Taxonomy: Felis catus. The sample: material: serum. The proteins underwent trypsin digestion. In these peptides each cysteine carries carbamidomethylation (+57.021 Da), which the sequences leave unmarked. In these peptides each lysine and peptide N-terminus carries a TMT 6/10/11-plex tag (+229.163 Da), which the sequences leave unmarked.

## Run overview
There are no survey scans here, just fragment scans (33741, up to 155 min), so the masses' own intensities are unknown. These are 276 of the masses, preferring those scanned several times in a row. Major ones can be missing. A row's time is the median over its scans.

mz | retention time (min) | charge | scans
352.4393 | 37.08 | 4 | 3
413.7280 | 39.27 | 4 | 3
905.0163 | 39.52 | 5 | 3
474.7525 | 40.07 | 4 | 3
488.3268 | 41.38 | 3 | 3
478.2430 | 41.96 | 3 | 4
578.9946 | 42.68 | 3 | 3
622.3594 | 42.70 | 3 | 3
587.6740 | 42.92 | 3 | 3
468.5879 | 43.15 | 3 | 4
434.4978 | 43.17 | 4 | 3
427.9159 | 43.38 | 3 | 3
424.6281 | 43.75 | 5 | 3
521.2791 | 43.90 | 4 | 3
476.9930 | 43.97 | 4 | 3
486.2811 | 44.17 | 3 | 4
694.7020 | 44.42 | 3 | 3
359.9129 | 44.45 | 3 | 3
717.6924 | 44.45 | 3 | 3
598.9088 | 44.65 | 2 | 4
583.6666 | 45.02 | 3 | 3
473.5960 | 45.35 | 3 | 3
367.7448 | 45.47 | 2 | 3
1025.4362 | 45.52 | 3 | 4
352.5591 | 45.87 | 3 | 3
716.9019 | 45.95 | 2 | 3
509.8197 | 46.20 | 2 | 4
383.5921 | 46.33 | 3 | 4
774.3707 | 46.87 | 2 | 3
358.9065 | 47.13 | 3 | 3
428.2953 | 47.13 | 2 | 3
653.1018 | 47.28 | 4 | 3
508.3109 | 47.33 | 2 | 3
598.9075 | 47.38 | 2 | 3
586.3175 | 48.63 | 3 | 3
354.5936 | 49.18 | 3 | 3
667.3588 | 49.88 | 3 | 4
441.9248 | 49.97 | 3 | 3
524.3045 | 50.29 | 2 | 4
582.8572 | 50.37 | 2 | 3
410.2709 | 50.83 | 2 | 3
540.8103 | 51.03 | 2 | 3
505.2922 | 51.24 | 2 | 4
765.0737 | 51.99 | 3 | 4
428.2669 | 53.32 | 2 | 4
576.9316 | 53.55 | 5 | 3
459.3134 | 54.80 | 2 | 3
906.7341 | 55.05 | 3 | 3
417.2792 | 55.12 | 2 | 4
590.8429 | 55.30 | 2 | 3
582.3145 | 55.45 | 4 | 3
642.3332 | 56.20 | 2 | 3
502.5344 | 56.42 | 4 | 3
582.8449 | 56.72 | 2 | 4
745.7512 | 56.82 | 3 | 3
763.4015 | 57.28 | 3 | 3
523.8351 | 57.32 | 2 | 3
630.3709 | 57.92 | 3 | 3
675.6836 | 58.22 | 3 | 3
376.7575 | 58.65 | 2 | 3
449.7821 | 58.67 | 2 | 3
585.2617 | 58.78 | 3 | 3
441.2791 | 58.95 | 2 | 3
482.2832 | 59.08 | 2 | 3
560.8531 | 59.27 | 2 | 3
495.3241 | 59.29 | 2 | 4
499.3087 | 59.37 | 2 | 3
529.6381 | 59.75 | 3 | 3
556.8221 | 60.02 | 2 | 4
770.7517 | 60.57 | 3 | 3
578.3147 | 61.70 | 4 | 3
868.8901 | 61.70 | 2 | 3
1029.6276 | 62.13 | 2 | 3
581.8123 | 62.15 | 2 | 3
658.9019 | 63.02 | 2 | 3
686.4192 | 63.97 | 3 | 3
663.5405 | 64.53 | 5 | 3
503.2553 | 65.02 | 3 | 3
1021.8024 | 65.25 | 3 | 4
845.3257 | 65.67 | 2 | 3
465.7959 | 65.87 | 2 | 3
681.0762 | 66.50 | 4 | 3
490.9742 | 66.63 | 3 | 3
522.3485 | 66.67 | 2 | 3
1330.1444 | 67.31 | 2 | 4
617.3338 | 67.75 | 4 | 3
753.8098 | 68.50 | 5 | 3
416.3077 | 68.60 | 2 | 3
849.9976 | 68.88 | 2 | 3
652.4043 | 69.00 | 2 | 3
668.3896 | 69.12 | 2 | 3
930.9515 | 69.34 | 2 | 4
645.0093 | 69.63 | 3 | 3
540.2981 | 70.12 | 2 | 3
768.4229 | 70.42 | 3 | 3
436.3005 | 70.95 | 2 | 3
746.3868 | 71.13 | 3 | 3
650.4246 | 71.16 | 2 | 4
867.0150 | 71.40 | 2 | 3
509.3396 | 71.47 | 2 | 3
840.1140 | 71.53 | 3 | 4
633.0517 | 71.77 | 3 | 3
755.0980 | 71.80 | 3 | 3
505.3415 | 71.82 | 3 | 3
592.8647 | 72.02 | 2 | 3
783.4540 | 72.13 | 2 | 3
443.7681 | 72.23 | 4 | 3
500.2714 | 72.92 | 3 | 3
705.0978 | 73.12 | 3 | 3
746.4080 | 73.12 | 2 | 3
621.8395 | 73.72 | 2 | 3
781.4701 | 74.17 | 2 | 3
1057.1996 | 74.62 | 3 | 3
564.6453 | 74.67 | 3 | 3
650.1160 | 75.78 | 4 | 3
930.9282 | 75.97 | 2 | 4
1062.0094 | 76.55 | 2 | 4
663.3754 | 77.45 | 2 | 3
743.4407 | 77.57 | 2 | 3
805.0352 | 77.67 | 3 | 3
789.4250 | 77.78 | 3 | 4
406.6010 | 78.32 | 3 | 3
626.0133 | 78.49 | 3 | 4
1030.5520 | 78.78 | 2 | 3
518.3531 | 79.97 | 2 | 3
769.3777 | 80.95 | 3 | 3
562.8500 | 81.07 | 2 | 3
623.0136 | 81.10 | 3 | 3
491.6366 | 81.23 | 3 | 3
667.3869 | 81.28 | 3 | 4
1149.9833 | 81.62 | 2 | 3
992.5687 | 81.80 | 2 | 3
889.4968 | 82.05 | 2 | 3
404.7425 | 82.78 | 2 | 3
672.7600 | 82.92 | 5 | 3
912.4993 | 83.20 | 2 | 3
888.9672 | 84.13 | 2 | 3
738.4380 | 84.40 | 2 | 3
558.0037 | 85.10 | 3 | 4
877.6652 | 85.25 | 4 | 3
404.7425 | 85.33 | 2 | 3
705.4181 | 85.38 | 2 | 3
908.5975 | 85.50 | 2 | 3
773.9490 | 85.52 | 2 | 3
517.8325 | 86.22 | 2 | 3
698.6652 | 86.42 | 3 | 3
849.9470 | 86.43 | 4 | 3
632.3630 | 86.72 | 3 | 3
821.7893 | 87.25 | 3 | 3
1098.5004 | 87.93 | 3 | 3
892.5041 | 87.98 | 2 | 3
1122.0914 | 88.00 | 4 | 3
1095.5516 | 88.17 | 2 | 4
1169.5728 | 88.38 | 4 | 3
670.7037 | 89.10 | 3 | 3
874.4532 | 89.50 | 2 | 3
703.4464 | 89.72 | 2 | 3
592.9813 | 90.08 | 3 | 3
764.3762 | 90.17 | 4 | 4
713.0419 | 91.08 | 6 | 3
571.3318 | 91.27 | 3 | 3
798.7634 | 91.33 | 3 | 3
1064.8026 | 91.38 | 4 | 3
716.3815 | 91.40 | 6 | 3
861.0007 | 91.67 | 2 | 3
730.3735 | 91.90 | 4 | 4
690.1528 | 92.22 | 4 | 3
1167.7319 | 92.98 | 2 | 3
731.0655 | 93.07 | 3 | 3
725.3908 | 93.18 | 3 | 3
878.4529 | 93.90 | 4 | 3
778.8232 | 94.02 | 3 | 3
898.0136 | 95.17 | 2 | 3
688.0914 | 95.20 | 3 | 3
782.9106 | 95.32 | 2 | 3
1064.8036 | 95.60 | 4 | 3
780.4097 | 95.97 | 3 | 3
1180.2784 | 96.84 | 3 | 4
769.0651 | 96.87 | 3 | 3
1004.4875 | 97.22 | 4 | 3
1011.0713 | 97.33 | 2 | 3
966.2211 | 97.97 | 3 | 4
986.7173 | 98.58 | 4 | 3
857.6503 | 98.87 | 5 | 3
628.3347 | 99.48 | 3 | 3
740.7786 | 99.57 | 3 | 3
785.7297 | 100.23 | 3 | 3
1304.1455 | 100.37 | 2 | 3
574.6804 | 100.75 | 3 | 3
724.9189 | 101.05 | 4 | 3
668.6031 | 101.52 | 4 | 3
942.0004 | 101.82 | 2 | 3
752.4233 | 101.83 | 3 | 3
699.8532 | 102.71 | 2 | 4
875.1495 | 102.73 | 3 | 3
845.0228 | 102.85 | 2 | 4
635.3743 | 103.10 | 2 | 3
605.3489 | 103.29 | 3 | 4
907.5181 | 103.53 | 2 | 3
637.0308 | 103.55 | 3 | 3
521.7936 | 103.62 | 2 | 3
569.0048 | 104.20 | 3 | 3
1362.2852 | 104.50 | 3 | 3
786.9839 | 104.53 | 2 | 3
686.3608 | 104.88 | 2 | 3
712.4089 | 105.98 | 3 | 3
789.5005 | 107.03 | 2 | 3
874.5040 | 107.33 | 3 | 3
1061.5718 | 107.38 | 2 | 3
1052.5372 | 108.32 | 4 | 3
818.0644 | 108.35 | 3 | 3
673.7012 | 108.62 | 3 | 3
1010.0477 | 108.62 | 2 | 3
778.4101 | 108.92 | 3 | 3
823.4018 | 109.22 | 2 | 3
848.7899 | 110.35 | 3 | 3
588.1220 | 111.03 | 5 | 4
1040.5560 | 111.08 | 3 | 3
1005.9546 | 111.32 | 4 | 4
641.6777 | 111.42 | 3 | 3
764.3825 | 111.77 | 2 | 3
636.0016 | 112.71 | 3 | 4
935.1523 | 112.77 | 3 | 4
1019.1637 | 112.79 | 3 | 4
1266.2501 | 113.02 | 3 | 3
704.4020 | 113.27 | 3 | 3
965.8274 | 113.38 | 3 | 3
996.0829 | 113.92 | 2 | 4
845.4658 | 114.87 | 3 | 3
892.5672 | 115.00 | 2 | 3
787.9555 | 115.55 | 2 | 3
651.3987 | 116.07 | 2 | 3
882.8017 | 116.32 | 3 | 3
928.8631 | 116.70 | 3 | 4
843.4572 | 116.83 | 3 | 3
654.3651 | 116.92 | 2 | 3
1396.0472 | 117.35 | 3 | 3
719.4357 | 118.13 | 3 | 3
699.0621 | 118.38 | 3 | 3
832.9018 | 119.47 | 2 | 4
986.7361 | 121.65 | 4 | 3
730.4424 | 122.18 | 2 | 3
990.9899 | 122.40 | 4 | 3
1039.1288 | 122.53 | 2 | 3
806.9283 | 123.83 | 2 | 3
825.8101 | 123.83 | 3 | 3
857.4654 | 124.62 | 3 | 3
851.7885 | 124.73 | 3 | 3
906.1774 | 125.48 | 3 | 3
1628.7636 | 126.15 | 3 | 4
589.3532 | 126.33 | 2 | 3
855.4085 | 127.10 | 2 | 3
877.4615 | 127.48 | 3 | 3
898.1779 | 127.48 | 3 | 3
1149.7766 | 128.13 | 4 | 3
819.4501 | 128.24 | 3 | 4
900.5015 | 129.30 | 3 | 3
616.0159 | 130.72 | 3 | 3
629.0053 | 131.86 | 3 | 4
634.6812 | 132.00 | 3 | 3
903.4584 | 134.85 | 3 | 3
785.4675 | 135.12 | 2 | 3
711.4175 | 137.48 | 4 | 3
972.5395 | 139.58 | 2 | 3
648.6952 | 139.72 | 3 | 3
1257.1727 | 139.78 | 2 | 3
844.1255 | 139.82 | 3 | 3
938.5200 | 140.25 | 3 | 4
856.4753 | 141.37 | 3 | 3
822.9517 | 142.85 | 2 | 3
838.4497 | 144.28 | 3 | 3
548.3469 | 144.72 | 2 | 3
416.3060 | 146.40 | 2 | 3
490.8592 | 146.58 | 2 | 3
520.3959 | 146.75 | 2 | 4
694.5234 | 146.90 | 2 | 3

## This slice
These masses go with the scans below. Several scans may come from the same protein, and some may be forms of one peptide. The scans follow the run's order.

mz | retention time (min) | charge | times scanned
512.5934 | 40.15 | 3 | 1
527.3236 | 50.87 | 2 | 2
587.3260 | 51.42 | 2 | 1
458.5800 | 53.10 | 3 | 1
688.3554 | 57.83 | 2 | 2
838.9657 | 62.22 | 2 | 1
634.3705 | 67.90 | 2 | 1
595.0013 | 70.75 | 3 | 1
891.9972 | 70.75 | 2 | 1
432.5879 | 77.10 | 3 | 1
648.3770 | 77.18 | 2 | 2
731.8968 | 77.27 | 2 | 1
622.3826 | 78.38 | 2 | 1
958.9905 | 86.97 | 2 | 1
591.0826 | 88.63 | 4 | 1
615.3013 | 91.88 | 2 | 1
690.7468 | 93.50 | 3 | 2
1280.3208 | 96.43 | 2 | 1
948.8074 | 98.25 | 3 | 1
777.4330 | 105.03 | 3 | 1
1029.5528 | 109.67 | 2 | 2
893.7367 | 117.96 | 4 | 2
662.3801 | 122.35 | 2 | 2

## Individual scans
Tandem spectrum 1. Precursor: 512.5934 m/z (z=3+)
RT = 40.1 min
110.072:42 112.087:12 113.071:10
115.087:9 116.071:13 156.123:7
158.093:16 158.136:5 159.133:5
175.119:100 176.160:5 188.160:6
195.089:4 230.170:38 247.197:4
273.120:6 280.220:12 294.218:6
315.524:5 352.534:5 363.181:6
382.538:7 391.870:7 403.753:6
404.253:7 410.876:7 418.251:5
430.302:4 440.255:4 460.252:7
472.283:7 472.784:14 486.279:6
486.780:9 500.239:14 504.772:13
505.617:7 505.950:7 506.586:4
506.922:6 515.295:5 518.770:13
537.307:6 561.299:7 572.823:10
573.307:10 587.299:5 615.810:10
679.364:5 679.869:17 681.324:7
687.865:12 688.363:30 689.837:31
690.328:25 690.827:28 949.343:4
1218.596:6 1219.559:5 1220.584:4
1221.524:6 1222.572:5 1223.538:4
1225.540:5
Proposed sequence: KCCEHGMR
Estimated probability: 99%
Protein: Complement C3 (C3, A0ABI8ASK7)
Fragment ions: H immonium 110.072; R-NH3 immonium 112.087; y1-NH3 158.093; y1 175.119; whole tag 230.170; b1++ 294.218; y3 363.181; y4 500.239; precursor-H2O+++ 506.586; precursor-NH3+++ 506.922; b4++ 518.770; b5++ 587.299; b6++ 615.810; b7++ 681.324; y7 949.343

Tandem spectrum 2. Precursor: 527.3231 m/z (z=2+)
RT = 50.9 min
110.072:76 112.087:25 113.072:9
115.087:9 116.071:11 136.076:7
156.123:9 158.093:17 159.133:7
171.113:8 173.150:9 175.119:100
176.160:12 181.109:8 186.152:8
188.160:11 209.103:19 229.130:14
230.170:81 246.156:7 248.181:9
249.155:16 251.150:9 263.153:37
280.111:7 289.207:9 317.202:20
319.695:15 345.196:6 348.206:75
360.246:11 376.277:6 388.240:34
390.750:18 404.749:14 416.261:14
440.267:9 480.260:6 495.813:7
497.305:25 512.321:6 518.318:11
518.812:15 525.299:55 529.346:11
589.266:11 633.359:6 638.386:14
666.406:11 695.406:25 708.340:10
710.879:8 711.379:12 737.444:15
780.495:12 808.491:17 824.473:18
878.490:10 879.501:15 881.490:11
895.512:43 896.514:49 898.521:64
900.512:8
Proposed sequence: SAHLGLAR
Estimated probability: 99%
Protein: Complement C3 (C3, A0ABI8ASK7)
Fragment ions: H immonium 110.072; R-NH3 immonium 112.087; y1-NH3 158.093; int LG 171.113; y1 175.119; int AH-CO 181.109; int AH 209.103; y2-NH3 229.130; whole tag 230.170; y2 246.156; int HL 251.150; a1 289.207; b1 317.202; b4++ 319.695; b5++ 348.206; a2 360.246; b2 388.240; b6++ 404.749; y4 416.261; b7++ 440.267; a3 497.305; y5-NH3 512.321; precursor-H2O++ 518.318; precursor-NH3++ 518.812; b3 525.299; y5 529.346; b4 638.386; y6 666.406; b5 695.406; y7 737.444; a6 780.495; b6 808.491

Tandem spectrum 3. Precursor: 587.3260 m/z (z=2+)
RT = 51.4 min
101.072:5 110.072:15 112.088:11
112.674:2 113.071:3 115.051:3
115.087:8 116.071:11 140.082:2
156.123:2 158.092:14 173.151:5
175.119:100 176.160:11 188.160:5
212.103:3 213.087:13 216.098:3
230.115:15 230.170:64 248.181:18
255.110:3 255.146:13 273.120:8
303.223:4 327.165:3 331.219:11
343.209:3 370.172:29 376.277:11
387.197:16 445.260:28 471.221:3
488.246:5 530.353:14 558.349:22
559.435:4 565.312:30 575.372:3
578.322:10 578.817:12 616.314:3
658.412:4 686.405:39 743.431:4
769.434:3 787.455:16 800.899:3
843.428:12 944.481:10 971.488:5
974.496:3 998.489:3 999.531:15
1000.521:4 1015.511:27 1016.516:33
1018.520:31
Proposed sequence: TNLQTPDR
Estimated probability: 99%
Protein: Complement C3 (C3, A0ABI8ASK7)
Fragment ions: Q immonium 101.072; R-NH3 immonium 112.088; y1-NH3 158.092; y1 175.119; int QT-H2O 212.103; int PD 213.087; int QT 230.115; whole tag 230.170; y2-NH3 273.120; a1 303.223; int QTP 327.165; b1 331.219; y3-NH3 370.172; y3 387.197; b2 445.260; y4-NH3 471.221; y4 488.246; a3 530.353; b3 558.349; precursor-H2O++ 578.322; precursor-NH3++ 578.817; y5 616.314; a4 658.412; b4 686.405; b5-H2O 769.434; b5 787.455; y7 843.428; b7 999.531

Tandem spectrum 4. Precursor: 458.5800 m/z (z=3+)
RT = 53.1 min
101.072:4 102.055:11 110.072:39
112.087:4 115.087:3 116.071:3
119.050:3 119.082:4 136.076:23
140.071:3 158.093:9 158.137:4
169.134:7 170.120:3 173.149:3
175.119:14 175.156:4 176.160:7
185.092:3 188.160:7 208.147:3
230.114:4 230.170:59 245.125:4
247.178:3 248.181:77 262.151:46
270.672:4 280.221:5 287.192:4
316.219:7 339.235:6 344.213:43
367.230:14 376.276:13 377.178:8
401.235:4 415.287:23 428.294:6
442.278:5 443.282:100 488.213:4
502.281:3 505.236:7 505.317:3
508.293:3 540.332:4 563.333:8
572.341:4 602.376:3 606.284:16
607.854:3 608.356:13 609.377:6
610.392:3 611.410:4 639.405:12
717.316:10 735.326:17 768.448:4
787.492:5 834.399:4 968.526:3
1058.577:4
Proposed sequence: NVPVETQDSR
Estimated probability: 99%
Protein: Complement C3 (C3, A0ABI8ASK7)
Fragment ions: Q immonium 101.072; E immonium 102.055; R-NH3 immonium 112.087; y1-NH3 158.093; y1 175.119; int TQ 230.114; whole tag 230.170; y2-NH3 245.125; y2 262.151; a1 316.219; b1 344.213; y3 377.178; a2 415.287; b2 443.282; y4-NH3 488.213; y4 505.236; b3 540.332; y5 606.284; a4 611.410; b4 639.405; y6-H2O 717.316; y6 735.326; b5 768.448; y7 834.399

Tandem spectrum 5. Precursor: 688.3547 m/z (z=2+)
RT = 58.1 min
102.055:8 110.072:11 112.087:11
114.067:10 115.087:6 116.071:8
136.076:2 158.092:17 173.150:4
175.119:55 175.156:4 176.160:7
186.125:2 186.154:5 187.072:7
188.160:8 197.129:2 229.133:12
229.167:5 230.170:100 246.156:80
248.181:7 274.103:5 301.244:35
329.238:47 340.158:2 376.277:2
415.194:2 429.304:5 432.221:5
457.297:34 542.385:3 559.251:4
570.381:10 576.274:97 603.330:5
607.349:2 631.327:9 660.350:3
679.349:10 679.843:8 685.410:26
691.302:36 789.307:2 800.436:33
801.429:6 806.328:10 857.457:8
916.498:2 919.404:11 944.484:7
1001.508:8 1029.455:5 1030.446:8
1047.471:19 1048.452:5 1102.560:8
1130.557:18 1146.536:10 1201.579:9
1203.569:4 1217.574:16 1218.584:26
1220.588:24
Proposed sequence: VQIDDGSGEAR
Estimated probability: 99%
Protein: Complement C3 (C3, A0ABI8ASK7)
Fragment ions: E immonium 102.055; R-NH3 immonium 112.087; y1-NH3 158.092; y1 175.119; int GE 187.072; y2-NH3 229.133; whole tag 230.170; y2 246.156; int SGE 274.103; a1 301.244; b1 329.238; y4-NH3 415.194; a2 429.304; y4 432.221; b2 457.297; a3 542.385; y6-NH3 559.251; b3 570.381; y6 576.274; precursor-H2O++ 679.349; precursor-NH3++ 679.843; b4 685.410; y7 691.302; y8-NH3 789.307; b5 800.436; y8 806.328; b6 857.457; a7 916.498; y9 919.404; b7 944.484; b8 1001.508; y10-H2O 1029.455; y10-NH3 1030.446; y10 1047.471; a9 1102.560; b9 1130.557

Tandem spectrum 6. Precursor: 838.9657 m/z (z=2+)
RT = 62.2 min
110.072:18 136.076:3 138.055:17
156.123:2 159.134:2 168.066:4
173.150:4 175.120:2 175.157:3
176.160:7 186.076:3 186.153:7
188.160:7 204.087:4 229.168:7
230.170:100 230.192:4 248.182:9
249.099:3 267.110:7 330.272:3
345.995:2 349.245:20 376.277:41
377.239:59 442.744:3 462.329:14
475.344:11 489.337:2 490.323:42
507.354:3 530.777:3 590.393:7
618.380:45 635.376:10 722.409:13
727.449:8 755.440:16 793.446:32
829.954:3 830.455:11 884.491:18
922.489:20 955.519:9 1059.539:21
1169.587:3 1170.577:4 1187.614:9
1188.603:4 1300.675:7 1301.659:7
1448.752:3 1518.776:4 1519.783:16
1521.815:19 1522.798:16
Proposed sequence: FIQHEASCVK
Estimated probability: 99%
Protein: Complement C3 (C3, A0ABI8ASK7)
Fragment ions: H immonium 110.072; whole tag 230.170; int HE-H2O 249.099; int HE 267.110; a1 349.245; y1 376.277; b1 377.239; b5++ 442.744; a2 462.329; y2 475.344; b2 490.323; a3 590.393; b3 618.380; y3 635.376; y4 722.409; a4 727.449; b4 755.440; y5 793.446; precursor-H2O++ 829.954; precursor-NH3++ 830.455; b5 884.491; y6 922.489; b6 955.519; y7 1059.539; y8-H2O 1169.587; y8-NH3 1170.577; y8 1187.614; y9 1300.675; b9 1301.659

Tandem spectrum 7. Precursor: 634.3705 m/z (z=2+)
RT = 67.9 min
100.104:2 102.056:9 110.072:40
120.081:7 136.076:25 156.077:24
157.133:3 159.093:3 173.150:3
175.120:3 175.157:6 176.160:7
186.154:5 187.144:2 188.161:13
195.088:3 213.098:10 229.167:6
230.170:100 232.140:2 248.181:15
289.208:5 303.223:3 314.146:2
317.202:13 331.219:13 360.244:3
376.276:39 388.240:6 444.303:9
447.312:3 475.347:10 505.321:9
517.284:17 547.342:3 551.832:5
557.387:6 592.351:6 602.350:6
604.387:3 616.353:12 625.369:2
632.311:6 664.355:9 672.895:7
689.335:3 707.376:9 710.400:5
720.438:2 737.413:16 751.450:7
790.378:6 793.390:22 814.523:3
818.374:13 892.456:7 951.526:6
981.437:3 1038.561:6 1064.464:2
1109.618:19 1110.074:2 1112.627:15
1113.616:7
Proposed sequence: SAEFEVK
Estimated probability: 99%
Protein: Complement C3 (C3, A0ABI8ASK7)
Fragment ions: E immonium 102.056; F immonium 120.081; whole tag 230.170; a1 289.208; b1 317.202; a2 360.244; y1 376.276; b2 388.240; y2 475.347; b3 517.284; y3 604.387; precursor-H2O++ 625.369; b4 664.355; y4 751.450; b5 793.390; b6 892.456; y6 951.526

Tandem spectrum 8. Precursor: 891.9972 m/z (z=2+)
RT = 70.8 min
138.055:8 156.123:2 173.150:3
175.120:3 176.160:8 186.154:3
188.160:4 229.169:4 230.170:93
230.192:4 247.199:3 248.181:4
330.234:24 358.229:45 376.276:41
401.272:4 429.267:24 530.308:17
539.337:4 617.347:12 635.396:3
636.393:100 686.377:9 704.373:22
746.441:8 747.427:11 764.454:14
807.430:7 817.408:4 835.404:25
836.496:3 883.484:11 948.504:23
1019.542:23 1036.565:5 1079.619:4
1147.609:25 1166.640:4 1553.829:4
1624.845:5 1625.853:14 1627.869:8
Proposed sequence: QATSSMLAQPYK
Estimated probability: 99%
Protein: Complement C3 (C3, A0ABI8ASK7)
Fragment ions: whole tag 230.170; a1 330.234; b1 358.229; y1 376.276; a2 401.272; b2 429.267; b3 530.308; y2 539.337; b4 617.347; y3 636.393; b5-H2O 686.377; b5 704.373; y4-H2O 746.441; y4-NH3 747.427; y4 764.454; b6-H2O 817.408; b6 835.404; precursor-NH3++ 883.484; b7 948.504; b8 1019.542; y7 1079.619; b9 1147.609; y8 1166.640

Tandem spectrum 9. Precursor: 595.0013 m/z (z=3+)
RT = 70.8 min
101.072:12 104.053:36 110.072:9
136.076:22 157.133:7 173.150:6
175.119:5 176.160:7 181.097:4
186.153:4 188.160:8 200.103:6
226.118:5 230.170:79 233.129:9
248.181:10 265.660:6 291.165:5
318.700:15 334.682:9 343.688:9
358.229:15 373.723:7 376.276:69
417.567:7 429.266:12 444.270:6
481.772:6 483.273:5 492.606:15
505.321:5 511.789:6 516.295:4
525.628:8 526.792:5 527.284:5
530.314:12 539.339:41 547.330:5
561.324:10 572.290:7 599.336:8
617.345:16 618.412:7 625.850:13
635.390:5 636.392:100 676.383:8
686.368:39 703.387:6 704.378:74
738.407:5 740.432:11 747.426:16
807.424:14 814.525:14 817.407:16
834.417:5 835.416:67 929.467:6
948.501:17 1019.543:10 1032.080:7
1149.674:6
Same neutral mass as scan 8, at another charge and at about the same time. The peaks in common include scan 8's b4, b5, b6, b7, b8, y1, y2 and y3.
Proposed sequence: QATSSMLAQPYK
Estimated probability: 99%
Protein: Complement C3 (C3, A0ABI8ASK7)
Fragment ions: Q immonium 101.072; M immonium 104.053; Y immonium 136.076; int AQ 200.103; int QP 226.118; whole tag 230.170; y3++ 318.700; b1 358.229; y1 376.276; b2 429.266; b3 530.314; y2 539.339; b4-H2O 599.336; b4 617.345; y3 636.392; a5 676.383; b5-H2O 686.368; b5 704.378; y4-NH3 747.426; a6 807.424; b6-H2O 817.407; b6 835.416; b7 948.501; b8 1019.543

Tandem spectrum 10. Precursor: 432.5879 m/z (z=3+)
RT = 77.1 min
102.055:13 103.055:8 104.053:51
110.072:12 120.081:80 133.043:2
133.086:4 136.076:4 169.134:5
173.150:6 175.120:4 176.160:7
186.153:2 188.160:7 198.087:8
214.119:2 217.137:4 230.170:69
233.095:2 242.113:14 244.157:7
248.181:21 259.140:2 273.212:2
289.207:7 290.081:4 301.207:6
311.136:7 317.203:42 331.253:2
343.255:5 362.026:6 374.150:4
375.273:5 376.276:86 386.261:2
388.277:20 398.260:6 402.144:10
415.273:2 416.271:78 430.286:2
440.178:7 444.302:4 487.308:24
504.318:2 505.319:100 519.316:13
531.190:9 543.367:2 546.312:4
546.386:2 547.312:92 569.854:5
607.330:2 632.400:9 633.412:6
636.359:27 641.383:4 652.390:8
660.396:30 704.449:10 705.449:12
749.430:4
Proposed sequence: SVMLMEK
Estimated probability: 99%
Protein: Complement C3 (C3, A0ABI8ASK7)
Fragment ions: E immonium 102.055; M immonium 104.053; whole tag 230.170; y2-H2O++ 244.157; a1 289.207; b1 317.203; y1 376.276; a2 388.277; b2-H2O 398.260; b2 416.271; y2-H2O 487.308; y2 505.319; a3 519.316; b3 547.312; a4 632.400; y3 636.359; b4 660.396

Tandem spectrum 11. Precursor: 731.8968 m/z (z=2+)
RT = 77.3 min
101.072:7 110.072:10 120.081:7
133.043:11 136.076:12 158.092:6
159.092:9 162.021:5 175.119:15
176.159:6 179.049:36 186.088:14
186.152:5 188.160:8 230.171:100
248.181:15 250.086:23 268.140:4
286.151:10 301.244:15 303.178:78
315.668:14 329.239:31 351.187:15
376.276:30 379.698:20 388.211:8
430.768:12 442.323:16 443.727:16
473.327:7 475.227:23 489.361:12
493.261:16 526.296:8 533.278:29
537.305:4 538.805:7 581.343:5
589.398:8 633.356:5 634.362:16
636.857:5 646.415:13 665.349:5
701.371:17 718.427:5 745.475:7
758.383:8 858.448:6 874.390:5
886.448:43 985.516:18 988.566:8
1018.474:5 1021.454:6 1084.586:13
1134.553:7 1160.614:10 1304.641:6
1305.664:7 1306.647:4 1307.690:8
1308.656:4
Proposed sequence: VIFGVQDGDQR
Estimated probability: 99%
Protein: Complement C3 (C3, A0ABI8ASK7)
Fragment ions: Q immonium 101.072; F immonium 120.081; y1-NH3 158.092; y1 175.119; whole tag 230.171; y2-NH3 286.151; a1 301.244; y2 303.178; b1 329.239; b2 442.323; y4 475.227; b3 589.398; b4 646.415; b5 745.475; b7 988.566; y10 1134.553; b9 1160.614

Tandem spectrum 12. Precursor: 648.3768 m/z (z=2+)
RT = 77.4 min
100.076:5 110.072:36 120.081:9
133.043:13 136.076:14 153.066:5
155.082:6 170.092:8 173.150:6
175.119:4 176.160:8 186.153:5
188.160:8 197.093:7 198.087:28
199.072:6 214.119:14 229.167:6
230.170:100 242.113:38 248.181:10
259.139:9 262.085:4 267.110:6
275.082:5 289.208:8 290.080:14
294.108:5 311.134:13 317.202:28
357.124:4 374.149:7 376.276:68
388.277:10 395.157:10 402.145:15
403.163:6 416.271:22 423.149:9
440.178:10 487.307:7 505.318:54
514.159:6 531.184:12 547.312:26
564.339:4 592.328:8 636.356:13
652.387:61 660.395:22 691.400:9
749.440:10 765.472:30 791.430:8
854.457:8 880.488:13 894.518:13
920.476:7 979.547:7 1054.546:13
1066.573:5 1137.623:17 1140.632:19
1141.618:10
The same neutral mass as scan 10, at another charge and at about the same time. Recurring here: scan 10's b1, b2, b3, b4, y1, y2 and y3.
Proposed sequence: SVMLMEK
Estimated probability: 99%
Protein: Complement C3 (C3, A0ABI8ASK7)
Fragment ions: whole tag 230.170; a1 289.208; b1 317.202; y1 376.276; a2 388.277; b2 416.271; y2-H2O 487.307; y2 505.318; b3 547.312; y3 636.356; b4 660.395; y4 749.440; b5 791.430; y5 880.488; b6 920.476; y6 979.547

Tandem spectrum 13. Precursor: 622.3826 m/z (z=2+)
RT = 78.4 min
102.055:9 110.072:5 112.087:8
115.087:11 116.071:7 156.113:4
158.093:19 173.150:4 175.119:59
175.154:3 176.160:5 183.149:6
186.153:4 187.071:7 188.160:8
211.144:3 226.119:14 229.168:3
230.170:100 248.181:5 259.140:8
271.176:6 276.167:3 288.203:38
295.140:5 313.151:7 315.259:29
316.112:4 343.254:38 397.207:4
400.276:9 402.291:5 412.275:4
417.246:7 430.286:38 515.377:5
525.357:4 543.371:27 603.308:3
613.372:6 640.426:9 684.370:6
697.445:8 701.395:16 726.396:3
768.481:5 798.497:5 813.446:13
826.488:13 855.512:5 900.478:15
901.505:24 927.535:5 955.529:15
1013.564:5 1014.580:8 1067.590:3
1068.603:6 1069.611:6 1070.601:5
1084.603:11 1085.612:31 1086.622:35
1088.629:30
Proposed sequence: ISLPQSLTR
Estimated probability: 99%
Protein: Complement C3 (C3, A0ABI8ASK7)
Fragment ions: R-NH3 immonium 112.087; y1-NH3 158.093; y1 175.119; whole tag 230.170; y2-NH3 259.140; y2 276.167; int PQS-H2O 295.140; int PQS 313.151; a1 315.259; b1 343.254; a2 402.291; b2-H2O 412.275; b2 430.286; a3 515.377; b3-H2O 525.357; b3 543.371; precursor-H2O++ 613.372; b4 640.426; y6-NH3 684.370; y6 701.395; b5 768.481; b6 855.512; y8 901.505
Likely co-fragmented peptide: LSPLGEELR (2+), giving y2 288.203; y3 417.246; y5 603.308; b5 697.445; y7 813.446; b6 826.488; y8 900.478; b7 955.529

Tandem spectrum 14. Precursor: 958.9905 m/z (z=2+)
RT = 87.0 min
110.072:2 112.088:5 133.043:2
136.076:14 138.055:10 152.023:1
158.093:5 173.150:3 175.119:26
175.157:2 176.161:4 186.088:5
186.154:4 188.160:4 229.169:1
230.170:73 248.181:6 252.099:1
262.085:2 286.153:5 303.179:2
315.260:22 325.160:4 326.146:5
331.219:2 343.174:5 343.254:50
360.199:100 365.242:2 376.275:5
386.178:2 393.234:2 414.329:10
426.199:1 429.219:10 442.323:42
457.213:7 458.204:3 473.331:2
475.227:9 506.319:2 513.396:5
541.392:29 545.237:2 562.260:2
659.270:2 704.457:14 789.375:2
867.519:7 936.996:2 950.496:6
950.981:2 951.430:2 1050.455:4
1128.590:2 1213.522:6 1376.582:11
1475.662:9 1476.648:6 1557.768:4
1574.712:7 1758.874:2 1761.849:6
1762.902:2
Proposed sequence: LVVYYTCLNSN[Deamidated]GQR
Estimated probability: 99%
Protein: Complement C3 (C3, A0ABI8ASK7)
Fragment ions: R-NH3 immonium 112.088; C(cam) immonium 133.043; Y immonium 136.076; y1-NH3 158.093; y1 175.119; int GQ 186.088; whole tag 230.170; int TC 262.085; y2-NH3 286.153; y2 303.179; a1 315.260; y3-NH3 343.174; b1 343.254; y3 360.199; a2 414.329; int VYY 426.199; b2 442.323; y4-H2O 457.213; y4-NH3 458.204; y4 475.227; a3 513.396; b3 541.392; y5-NH3 545.237; y5 562.260; y6-NH3 659.270; b4 704.457; y7 789.375; b5 867.519; y9 1050.455; b7 1128.590; y10 1213.522; y11 1376.582; y12 1475.662; b11 1557.768; y13 1574.712

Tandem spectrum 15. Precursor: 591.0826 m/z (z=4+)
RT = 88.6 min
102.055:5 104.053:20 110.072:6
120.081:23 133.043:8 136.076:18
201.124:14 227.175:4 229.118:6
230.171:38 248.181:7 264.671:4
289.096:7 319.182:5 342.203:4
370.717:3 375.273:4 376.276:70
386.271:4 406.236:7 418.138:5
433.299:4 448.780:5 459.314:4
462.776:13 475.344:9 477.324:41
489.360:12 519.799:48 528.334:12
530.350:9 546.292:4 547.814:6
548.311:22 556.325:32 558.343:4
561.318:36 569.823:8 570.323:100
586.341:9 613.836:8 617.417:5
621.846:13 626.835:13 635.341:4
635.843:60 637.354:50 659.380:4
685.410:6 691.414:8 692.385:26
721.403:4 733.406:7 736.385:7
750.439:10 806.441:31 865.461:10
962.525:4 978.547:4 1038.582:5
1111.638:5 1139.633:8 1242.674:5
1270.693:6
Proposed sequence: RPQEALNTMILDICTK
Estimated probability: 99%
Protein: a variant or close relative of Complement C3 (C3, A0ABI8ASK7)
Fragment ions: E immonium 102.055; M immonium 104.053; C(cam) immonium 133.043; int LD-CO 201.124; int IL 227.175; int LD 229.118; whole tag 230.171; y3++ 319.182; int ILD 342.203; b4++ 370.717; y1 376.276; b1 386.271; b5++ 406.236; y2-H2O 459.314; b6++ 462.776; y2 477.324; b7++ 519.799; b8-H2O++ 561.318; b8++ 570.323; b9-H2O++ 626.835; b9++ 635.843; y3 637.354; b10++ 692.385; y4-NH3 733.406; y4 750.439; b12++ 806.441; y5 865.461; y6 978.547; b7 1038.582; a8 1111.638; b8 1139.633

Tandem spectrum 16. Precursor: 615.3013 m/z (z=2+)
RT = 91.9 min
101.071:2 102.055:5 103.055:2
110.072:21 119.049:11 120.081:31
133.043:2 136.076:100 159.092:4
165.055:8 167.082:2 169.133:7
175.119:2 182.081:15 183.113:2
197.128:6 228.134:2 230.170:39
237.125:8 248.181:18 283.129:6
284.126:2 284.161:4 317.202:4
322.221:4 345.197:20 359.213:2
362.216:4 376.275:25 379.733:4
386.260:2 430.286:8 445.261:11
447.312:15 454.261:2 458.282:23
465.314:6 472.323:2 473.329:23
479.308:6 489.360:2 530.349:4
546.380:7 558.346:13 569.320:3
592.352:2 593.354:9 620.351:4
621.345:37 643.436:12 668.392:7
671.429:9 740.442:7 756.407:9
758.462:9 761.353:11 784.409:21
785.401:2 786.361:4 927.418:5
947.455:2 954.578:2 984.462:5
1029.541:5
Proposed sequence: DIYYYTY
Estimated probability: 98%
Protein: Complement C3 (C3, A0ABI8ASK7)
Fragment ions: Y immonium 136.076; y1 182.081; whole tag 230.170; y2 283.129; a1 317.202; b1 345.197; a2 430.286; b2 458.282; a3 593.354; b3 621.345; b4 784.409

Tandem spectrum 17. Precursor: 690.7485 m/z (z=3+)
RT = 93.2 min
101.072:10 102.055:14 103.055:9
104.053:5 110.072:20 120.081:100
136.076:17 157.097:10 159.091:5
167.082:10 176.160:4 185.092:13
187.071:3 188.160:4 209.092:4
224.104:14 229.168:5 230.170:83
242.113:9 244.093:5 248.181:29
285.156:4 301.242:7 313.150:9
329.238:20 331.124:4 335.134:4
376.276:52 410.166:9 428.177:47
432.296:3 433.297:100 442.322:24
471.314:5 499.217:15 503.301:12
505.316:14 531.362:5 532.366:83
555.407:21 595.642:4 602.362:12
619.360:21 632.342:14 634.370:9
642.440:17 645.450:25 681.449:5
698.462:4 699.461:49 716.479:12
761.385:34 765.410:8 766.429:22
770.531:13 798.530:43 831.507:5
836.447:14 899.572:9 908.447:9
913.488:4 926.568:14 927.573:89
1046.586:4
Proposed sequence: VLLSGVEPSGADALVGK
Estimated probability: 99%
Protein: Complement C3 (C3, A0ABI8ASK7)
Fragment ions: E immonium 102.055; int GV 157.097; int PS-H2O 167.082; int PS 185.092; int AD 187.071; int PSG-H2O 224.104; whole tag 230.170; int PSG 242.113; int GAD 244.093; a1 301.242; int PSGA 313.150; b1 329.238; int SGAD 331.124; y1 376.276; int PSGAD 428.177; y2 433.297; b2 442.322; int PSGADA 499.217; y3 532.366; b3 555.407; b4 642.440; y4 645.450; b5-H2O 681.449; b5 699.461; a6 770.531; b6 798.530; y6 831.507; a7 899.572; b7 927.573

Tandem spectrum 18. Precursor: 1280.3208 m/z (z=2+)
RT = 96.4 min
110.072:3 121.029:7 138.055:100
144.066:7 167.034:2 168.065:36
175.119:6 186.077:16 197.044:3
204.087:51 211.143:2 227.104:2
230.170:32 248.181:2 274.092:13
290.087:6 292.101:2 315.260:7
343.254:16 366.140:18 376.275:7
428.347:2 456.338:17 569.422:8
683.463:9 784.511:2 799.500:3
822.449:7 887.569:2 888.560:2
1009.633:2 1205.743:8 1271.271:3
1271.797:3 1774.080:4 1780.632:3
Proposed sequence: LIINTPNKPVPLPITVITR as its M+2 isotope
Estimated probability: 99%
Protein: Complement C3 (C3, A0ABI8ASK7)
Fragment ions: y1 175.119; whole tag 230.170; a1 315.260; b1 343.254; a2 428.347; b2 456.338; b3 569.422; b4 683.463; b5 784.511; y7 799.500; y14++ 887.569; y9 1009.633; y11 1205.743

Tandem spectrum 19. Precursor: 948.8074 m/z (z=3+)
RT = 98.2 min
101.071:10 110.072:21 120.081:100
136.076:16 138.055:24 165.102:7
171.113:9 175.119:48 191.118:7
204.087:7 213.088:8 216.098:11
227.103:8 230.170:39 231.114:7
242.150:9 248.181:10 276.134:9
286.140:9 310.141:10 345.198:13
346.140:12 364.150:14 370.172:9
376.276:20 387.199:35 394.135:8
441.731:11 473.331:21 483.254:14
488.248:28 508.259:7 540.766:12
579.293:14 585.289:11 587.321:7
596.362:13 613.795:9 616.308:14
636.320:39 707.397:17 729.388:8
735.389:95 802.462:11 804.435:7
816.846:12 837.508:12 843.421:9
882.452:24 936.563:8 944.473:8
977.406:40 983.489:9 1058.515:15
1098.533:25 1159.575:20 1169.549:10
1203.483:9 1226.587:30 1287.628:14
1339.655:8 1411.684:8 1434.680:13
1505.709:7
Relative to scan 3, this peptide measures about 1670.76 Da heavier. Shared peaks include scan 3's y1, y3, y4, y5 and y7.
Proposed sequence: DYAGVFTDAGLAFQTNTNLQTPDR
Estimated probability: 99%
Protein: Complement C3 (C3, A0ABI8ASK7)
Fragment ions: Q immonium 101.071; F immonium 120.081; Y immonium 136.076; int GL 171.113; y1 175.119; int PD 213.088; int TN 216.098; whole tag 230.170; int LQ 242.150; int FQ 276.134; b1 345.198; int FTD-H2O 346.140; int FTD 364.150; y3-NH3 370.172; y3 387.199; y4 488.248; b2 508.259; b3 579.293; y5 616.308; b4 636.320; y6 729.388; b5 735.389; y7 843.421; b6 882.452; y8 944.473; b7 983.489; y9 1058.515; b8 1098.533; y10 1159.575; b9 1169.549; b10 1226.587; y11 1287.628; b11 1339.655; y12 1434.680; y13 1505.709

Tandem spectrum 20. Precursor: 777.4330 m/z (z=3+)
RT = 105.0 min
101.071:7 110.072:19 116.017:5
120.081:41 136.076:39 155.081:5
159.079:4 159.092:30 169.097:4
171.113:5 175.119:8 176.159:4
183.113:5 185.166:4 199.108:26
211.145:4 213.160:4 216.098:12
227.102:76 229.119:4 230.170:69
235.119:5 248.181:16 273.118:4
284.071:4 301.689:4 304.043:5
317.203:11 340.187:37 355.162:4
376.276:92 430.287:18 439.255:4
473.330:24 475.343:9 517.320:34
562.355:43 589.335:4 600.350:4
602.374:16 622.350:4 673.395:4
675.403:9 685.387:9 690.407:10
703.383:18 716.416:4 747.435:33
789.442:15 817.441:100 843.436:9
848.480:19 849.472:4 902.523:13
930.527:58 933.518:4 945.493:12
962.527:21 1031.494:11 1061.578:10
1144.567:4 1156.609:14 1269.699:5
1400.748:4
Proposed sequence: SLSWNIPELVNTGQWK
Estimated probability: 99%
Protein: Complement C3 (C3, A0ABI8ASK7)
Fragment ions: Q immonium 101.071; W immonium 159.092; int LV-CO 185.166; int PE-CO 199.108; int IP 211.145; int LV 213.160; int NT 216.098; int PE 227.102; whole tag 230.170; int NTG 273.118; b1 317.203; int IPE 340.187; y1 376.276; b2 430.287; int PELV 439.255; b3 517.320; y2 562.355; y3-NH3 673.395; b4-H2O 685.387; y3 690.407; y4 747.435; a5 789.442; b5 817.441; y5 848.480; a6 902.523; b6 930.527; y6-NH3 945.493; y6 962.527; y7 1061.578; b8 1156.609; b9 1269.699

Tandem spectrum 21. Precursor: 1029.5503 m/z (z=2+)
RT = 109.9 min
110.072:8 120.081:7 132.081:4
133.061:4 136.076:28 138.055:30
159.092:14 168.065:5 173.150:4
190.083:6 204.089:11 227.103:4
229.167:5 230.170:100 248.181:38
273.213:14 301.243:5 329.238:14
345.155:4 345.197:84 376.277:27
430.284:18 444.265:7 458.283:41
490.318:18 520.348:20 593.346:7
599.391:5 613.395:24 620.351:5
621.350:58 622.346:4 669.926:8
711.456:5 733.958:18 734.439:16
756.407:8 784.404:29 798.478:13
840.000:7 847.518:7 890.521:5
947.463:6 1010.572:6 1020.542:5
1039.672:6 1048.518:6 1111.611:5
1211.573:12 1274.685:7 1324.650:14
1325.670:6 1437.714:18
Relative to scan 16, this peptide measures about 828.50 Da heavier. Shared peaks include scan 16's b1, b2, b3 and b4. Shifted by that mass: scan 16's y1 to 1010.572 (y6 here), y2 to 1111.611 (y7 here).
Proposed sequence: DIYYYTYLIMNK
Estimated probability: 90%
Protein: Complement C3 (C3, A0ABI8ASK7)
Fragment ions: Y immonium 136.076; whole tag 230.170; b1 345.197; y1 376.277; a2 430.284; b2 458.283; y2 490.318; a3 593.346; b3 621.350; y4 734.439; a4 756.407; b4 784.404; y5 847.518; b5 947.463; y6 1010.572; precursor-H2O++ 1020.542; b6 1048.518; y7 1111.611; b7 1211.573; y8 1274.685; b8 1324.650; b9 1437.714

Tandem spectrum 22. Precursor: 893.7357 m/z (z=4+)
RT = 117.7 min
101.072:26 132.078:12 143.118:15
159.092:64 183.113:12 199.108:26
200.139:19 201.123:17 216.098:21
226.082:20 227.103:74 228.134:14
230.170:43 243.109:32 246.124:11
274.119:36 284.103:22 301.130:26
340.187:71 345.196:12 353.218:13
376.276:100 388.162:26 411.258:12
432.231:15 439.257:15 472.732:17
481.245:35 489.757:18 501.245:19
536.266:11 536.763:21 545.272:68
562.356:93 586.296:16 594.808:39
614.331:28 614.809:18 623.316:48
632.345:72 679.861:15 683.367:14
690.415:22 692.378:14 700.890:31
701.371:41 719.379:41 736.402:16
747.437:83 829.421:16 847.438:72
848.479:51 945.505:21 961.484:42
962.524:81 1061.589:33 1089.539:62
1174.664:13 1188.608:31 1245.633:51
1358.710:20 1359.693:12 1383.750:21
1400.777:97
Against scan 20, the neutral mass is about 1241.64 Da heavier. Recurring here: scan 20's y1, y2, y3, y4, y5, y6 and y7.
Proposed sequence: DSLSSQNQVGILSLSWNIPELVNTGQWK
Estimated probability: 99%
Protein: Complement C3 (C3, A0ABI8ASK7)
Fragment ions: Q immonium 101.072; W immonium 159.092; int SL-H2O 183.113; int PE-CO 199.108; int QV-CO 200.139; int SL 201.123; int SQ 216.098; int PE 227.103; int QV 228.134; whole tag 230.170; int QN 243.109; int SW-CO 246.124; int SW 274.119; int WN 301.130; int IPE 340.187; b1 345.196; y1 376.276; int SWN 388.162; b2 432.231; int PELV 439.257; int LSWN 501.245; y2 562.356; b4-H2O 614.331; b4 632.345; y3 690.415; y10-NH3++ 692.378; y10++ 700.890; b5-H2O 701.371; b5 719.379; y4 747.437; b6-H2O 829.421; b6 847.438; y5 848.479; y6-NH3 945.505; b7 961.484; y6 962.524; y7 1061.589; b8 1089.539; b9 1188.608; b10 1245.633; b11 1358.710; y10-NH3 1383.750; y10 1400.777

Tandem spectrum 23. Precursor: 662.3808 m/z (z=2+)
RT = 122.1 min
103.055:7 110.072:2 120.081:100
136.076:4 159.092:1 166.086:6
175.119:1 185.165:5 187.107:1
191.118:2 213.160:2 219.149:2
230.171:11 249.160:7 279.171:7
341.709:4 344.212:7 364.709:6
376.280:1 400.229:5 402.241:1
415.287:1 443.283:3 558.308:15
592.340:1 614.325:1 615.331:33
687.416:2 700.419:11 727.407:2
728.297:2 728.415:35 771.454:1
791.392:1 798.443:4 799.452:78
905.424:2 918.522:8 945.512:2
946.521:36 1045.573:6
Proposed sequence: NVDGIAFVIF
Estimated probability: 99%
Protein: Complement C3 (C3, A0ABI8ASK7)
Fragment ions: F immonium 120.081; y1 166.086; int VI-CO 185.165; int VI 213.160; whole tag 230.171; y2 279.171; b1 344.212; a2 415.287; b2 443.283; b3 558.308; b4 615.331; a5 700.419; b5 728.415; a6 771.454; b6 799.452; a7 918.522; b7 946.521

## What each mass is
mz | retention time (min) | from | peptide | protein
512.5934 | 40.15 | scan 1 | KCCEHGMR | Complement C3 (A0ABI8ASK7)
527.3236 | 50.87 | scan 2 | SAHLGLAR | Complement C3 (A0ABI8ASK7)
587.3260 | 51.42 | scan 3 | TNLQTPDR | Complement C3 (A0ABI8ASK7)
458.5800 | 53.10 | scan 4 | NVPVETQDSR | Complement C3 (A0ABI8ASK7)
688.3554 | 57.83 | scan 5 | VQIDDGSGEAR | Complement C3 (A0ABI8ASK7)
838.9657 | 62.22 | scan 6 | FIQHEASCVK | Complement C3 (A0ABI8ASK7)
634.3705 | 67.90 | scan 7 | SAEFEVK | Complement C3 (A0ABI8ASK7)
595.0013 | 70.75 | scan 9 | QATSSMLAQPYK | Complement C3 (A0ABI8ASK7)
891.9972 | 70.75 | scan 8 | QATSSMLAQPYK | Complement C3 (A0ABI8ASK7)
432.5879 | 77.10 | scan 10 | SVMLMEK | Complement C3 (A0ABI8ASK7)
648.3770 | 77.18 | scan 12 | SVMLMEK | Complement C3 (A0ABI8ASK7)
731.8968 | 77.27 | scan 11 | VIFGVQDGDQR | Complement C3 (A0ABI8ASK7)
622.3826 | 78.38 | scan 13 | ISLPQSLTR | Complement C3 (A0ABI8ASK7)
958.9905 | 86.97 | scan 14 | LVVYYTCLNSN[Deamidated]GQR | Complement C3 (A0ABI8ASK7)
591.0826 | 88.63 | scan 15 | RPQEALNTMILDICTK | a variant or close relative of Complement C3 (A0ABI8ASK7)
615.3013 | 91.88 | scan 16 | DIYYYTY | Complement C3 (A0ABI8ASK7)
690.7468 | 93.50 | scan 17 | VLLSGVEPSGADALVGK | Complement C3 (A0ABI8ASK7)
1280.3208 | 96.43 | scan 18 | LIINTPNKPVPLPITVITR as its M+2 isotope | Complement C3 (A0ABI8ASK7)
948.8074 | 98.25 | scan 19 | DYAGVFTDAGLAFQTNTNLQTPDR | Complement C3 (A0ABI8ASK7)
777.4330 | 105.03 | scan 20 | SLSWNIPELVNTGQWK | Complement C3 (A0ABI8ASK7)
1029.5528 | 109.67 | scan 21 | DIYYYTYLIMNK | Complement C3 (A0ABI8ASK7)
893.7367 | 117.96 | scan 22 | DSLSSQNQVGILSLSWNIPELVNTGQWK | Complement C3 (A0ABI8ASK7)
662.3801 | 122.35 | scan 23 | NVDGIAFVIF | Complement C3 (A0ABI8ASK7)

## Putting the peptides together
- Scans 1, 2, 3, 4, 5, 6, 7, 8, 9, 10, 11, 12, 13, 14, 15, 16, 17, 18, 19, 20, 21, 22 and 23: 21 peptides of Complement C3 (C3, A0ABI8ASK7) or of its close relatives.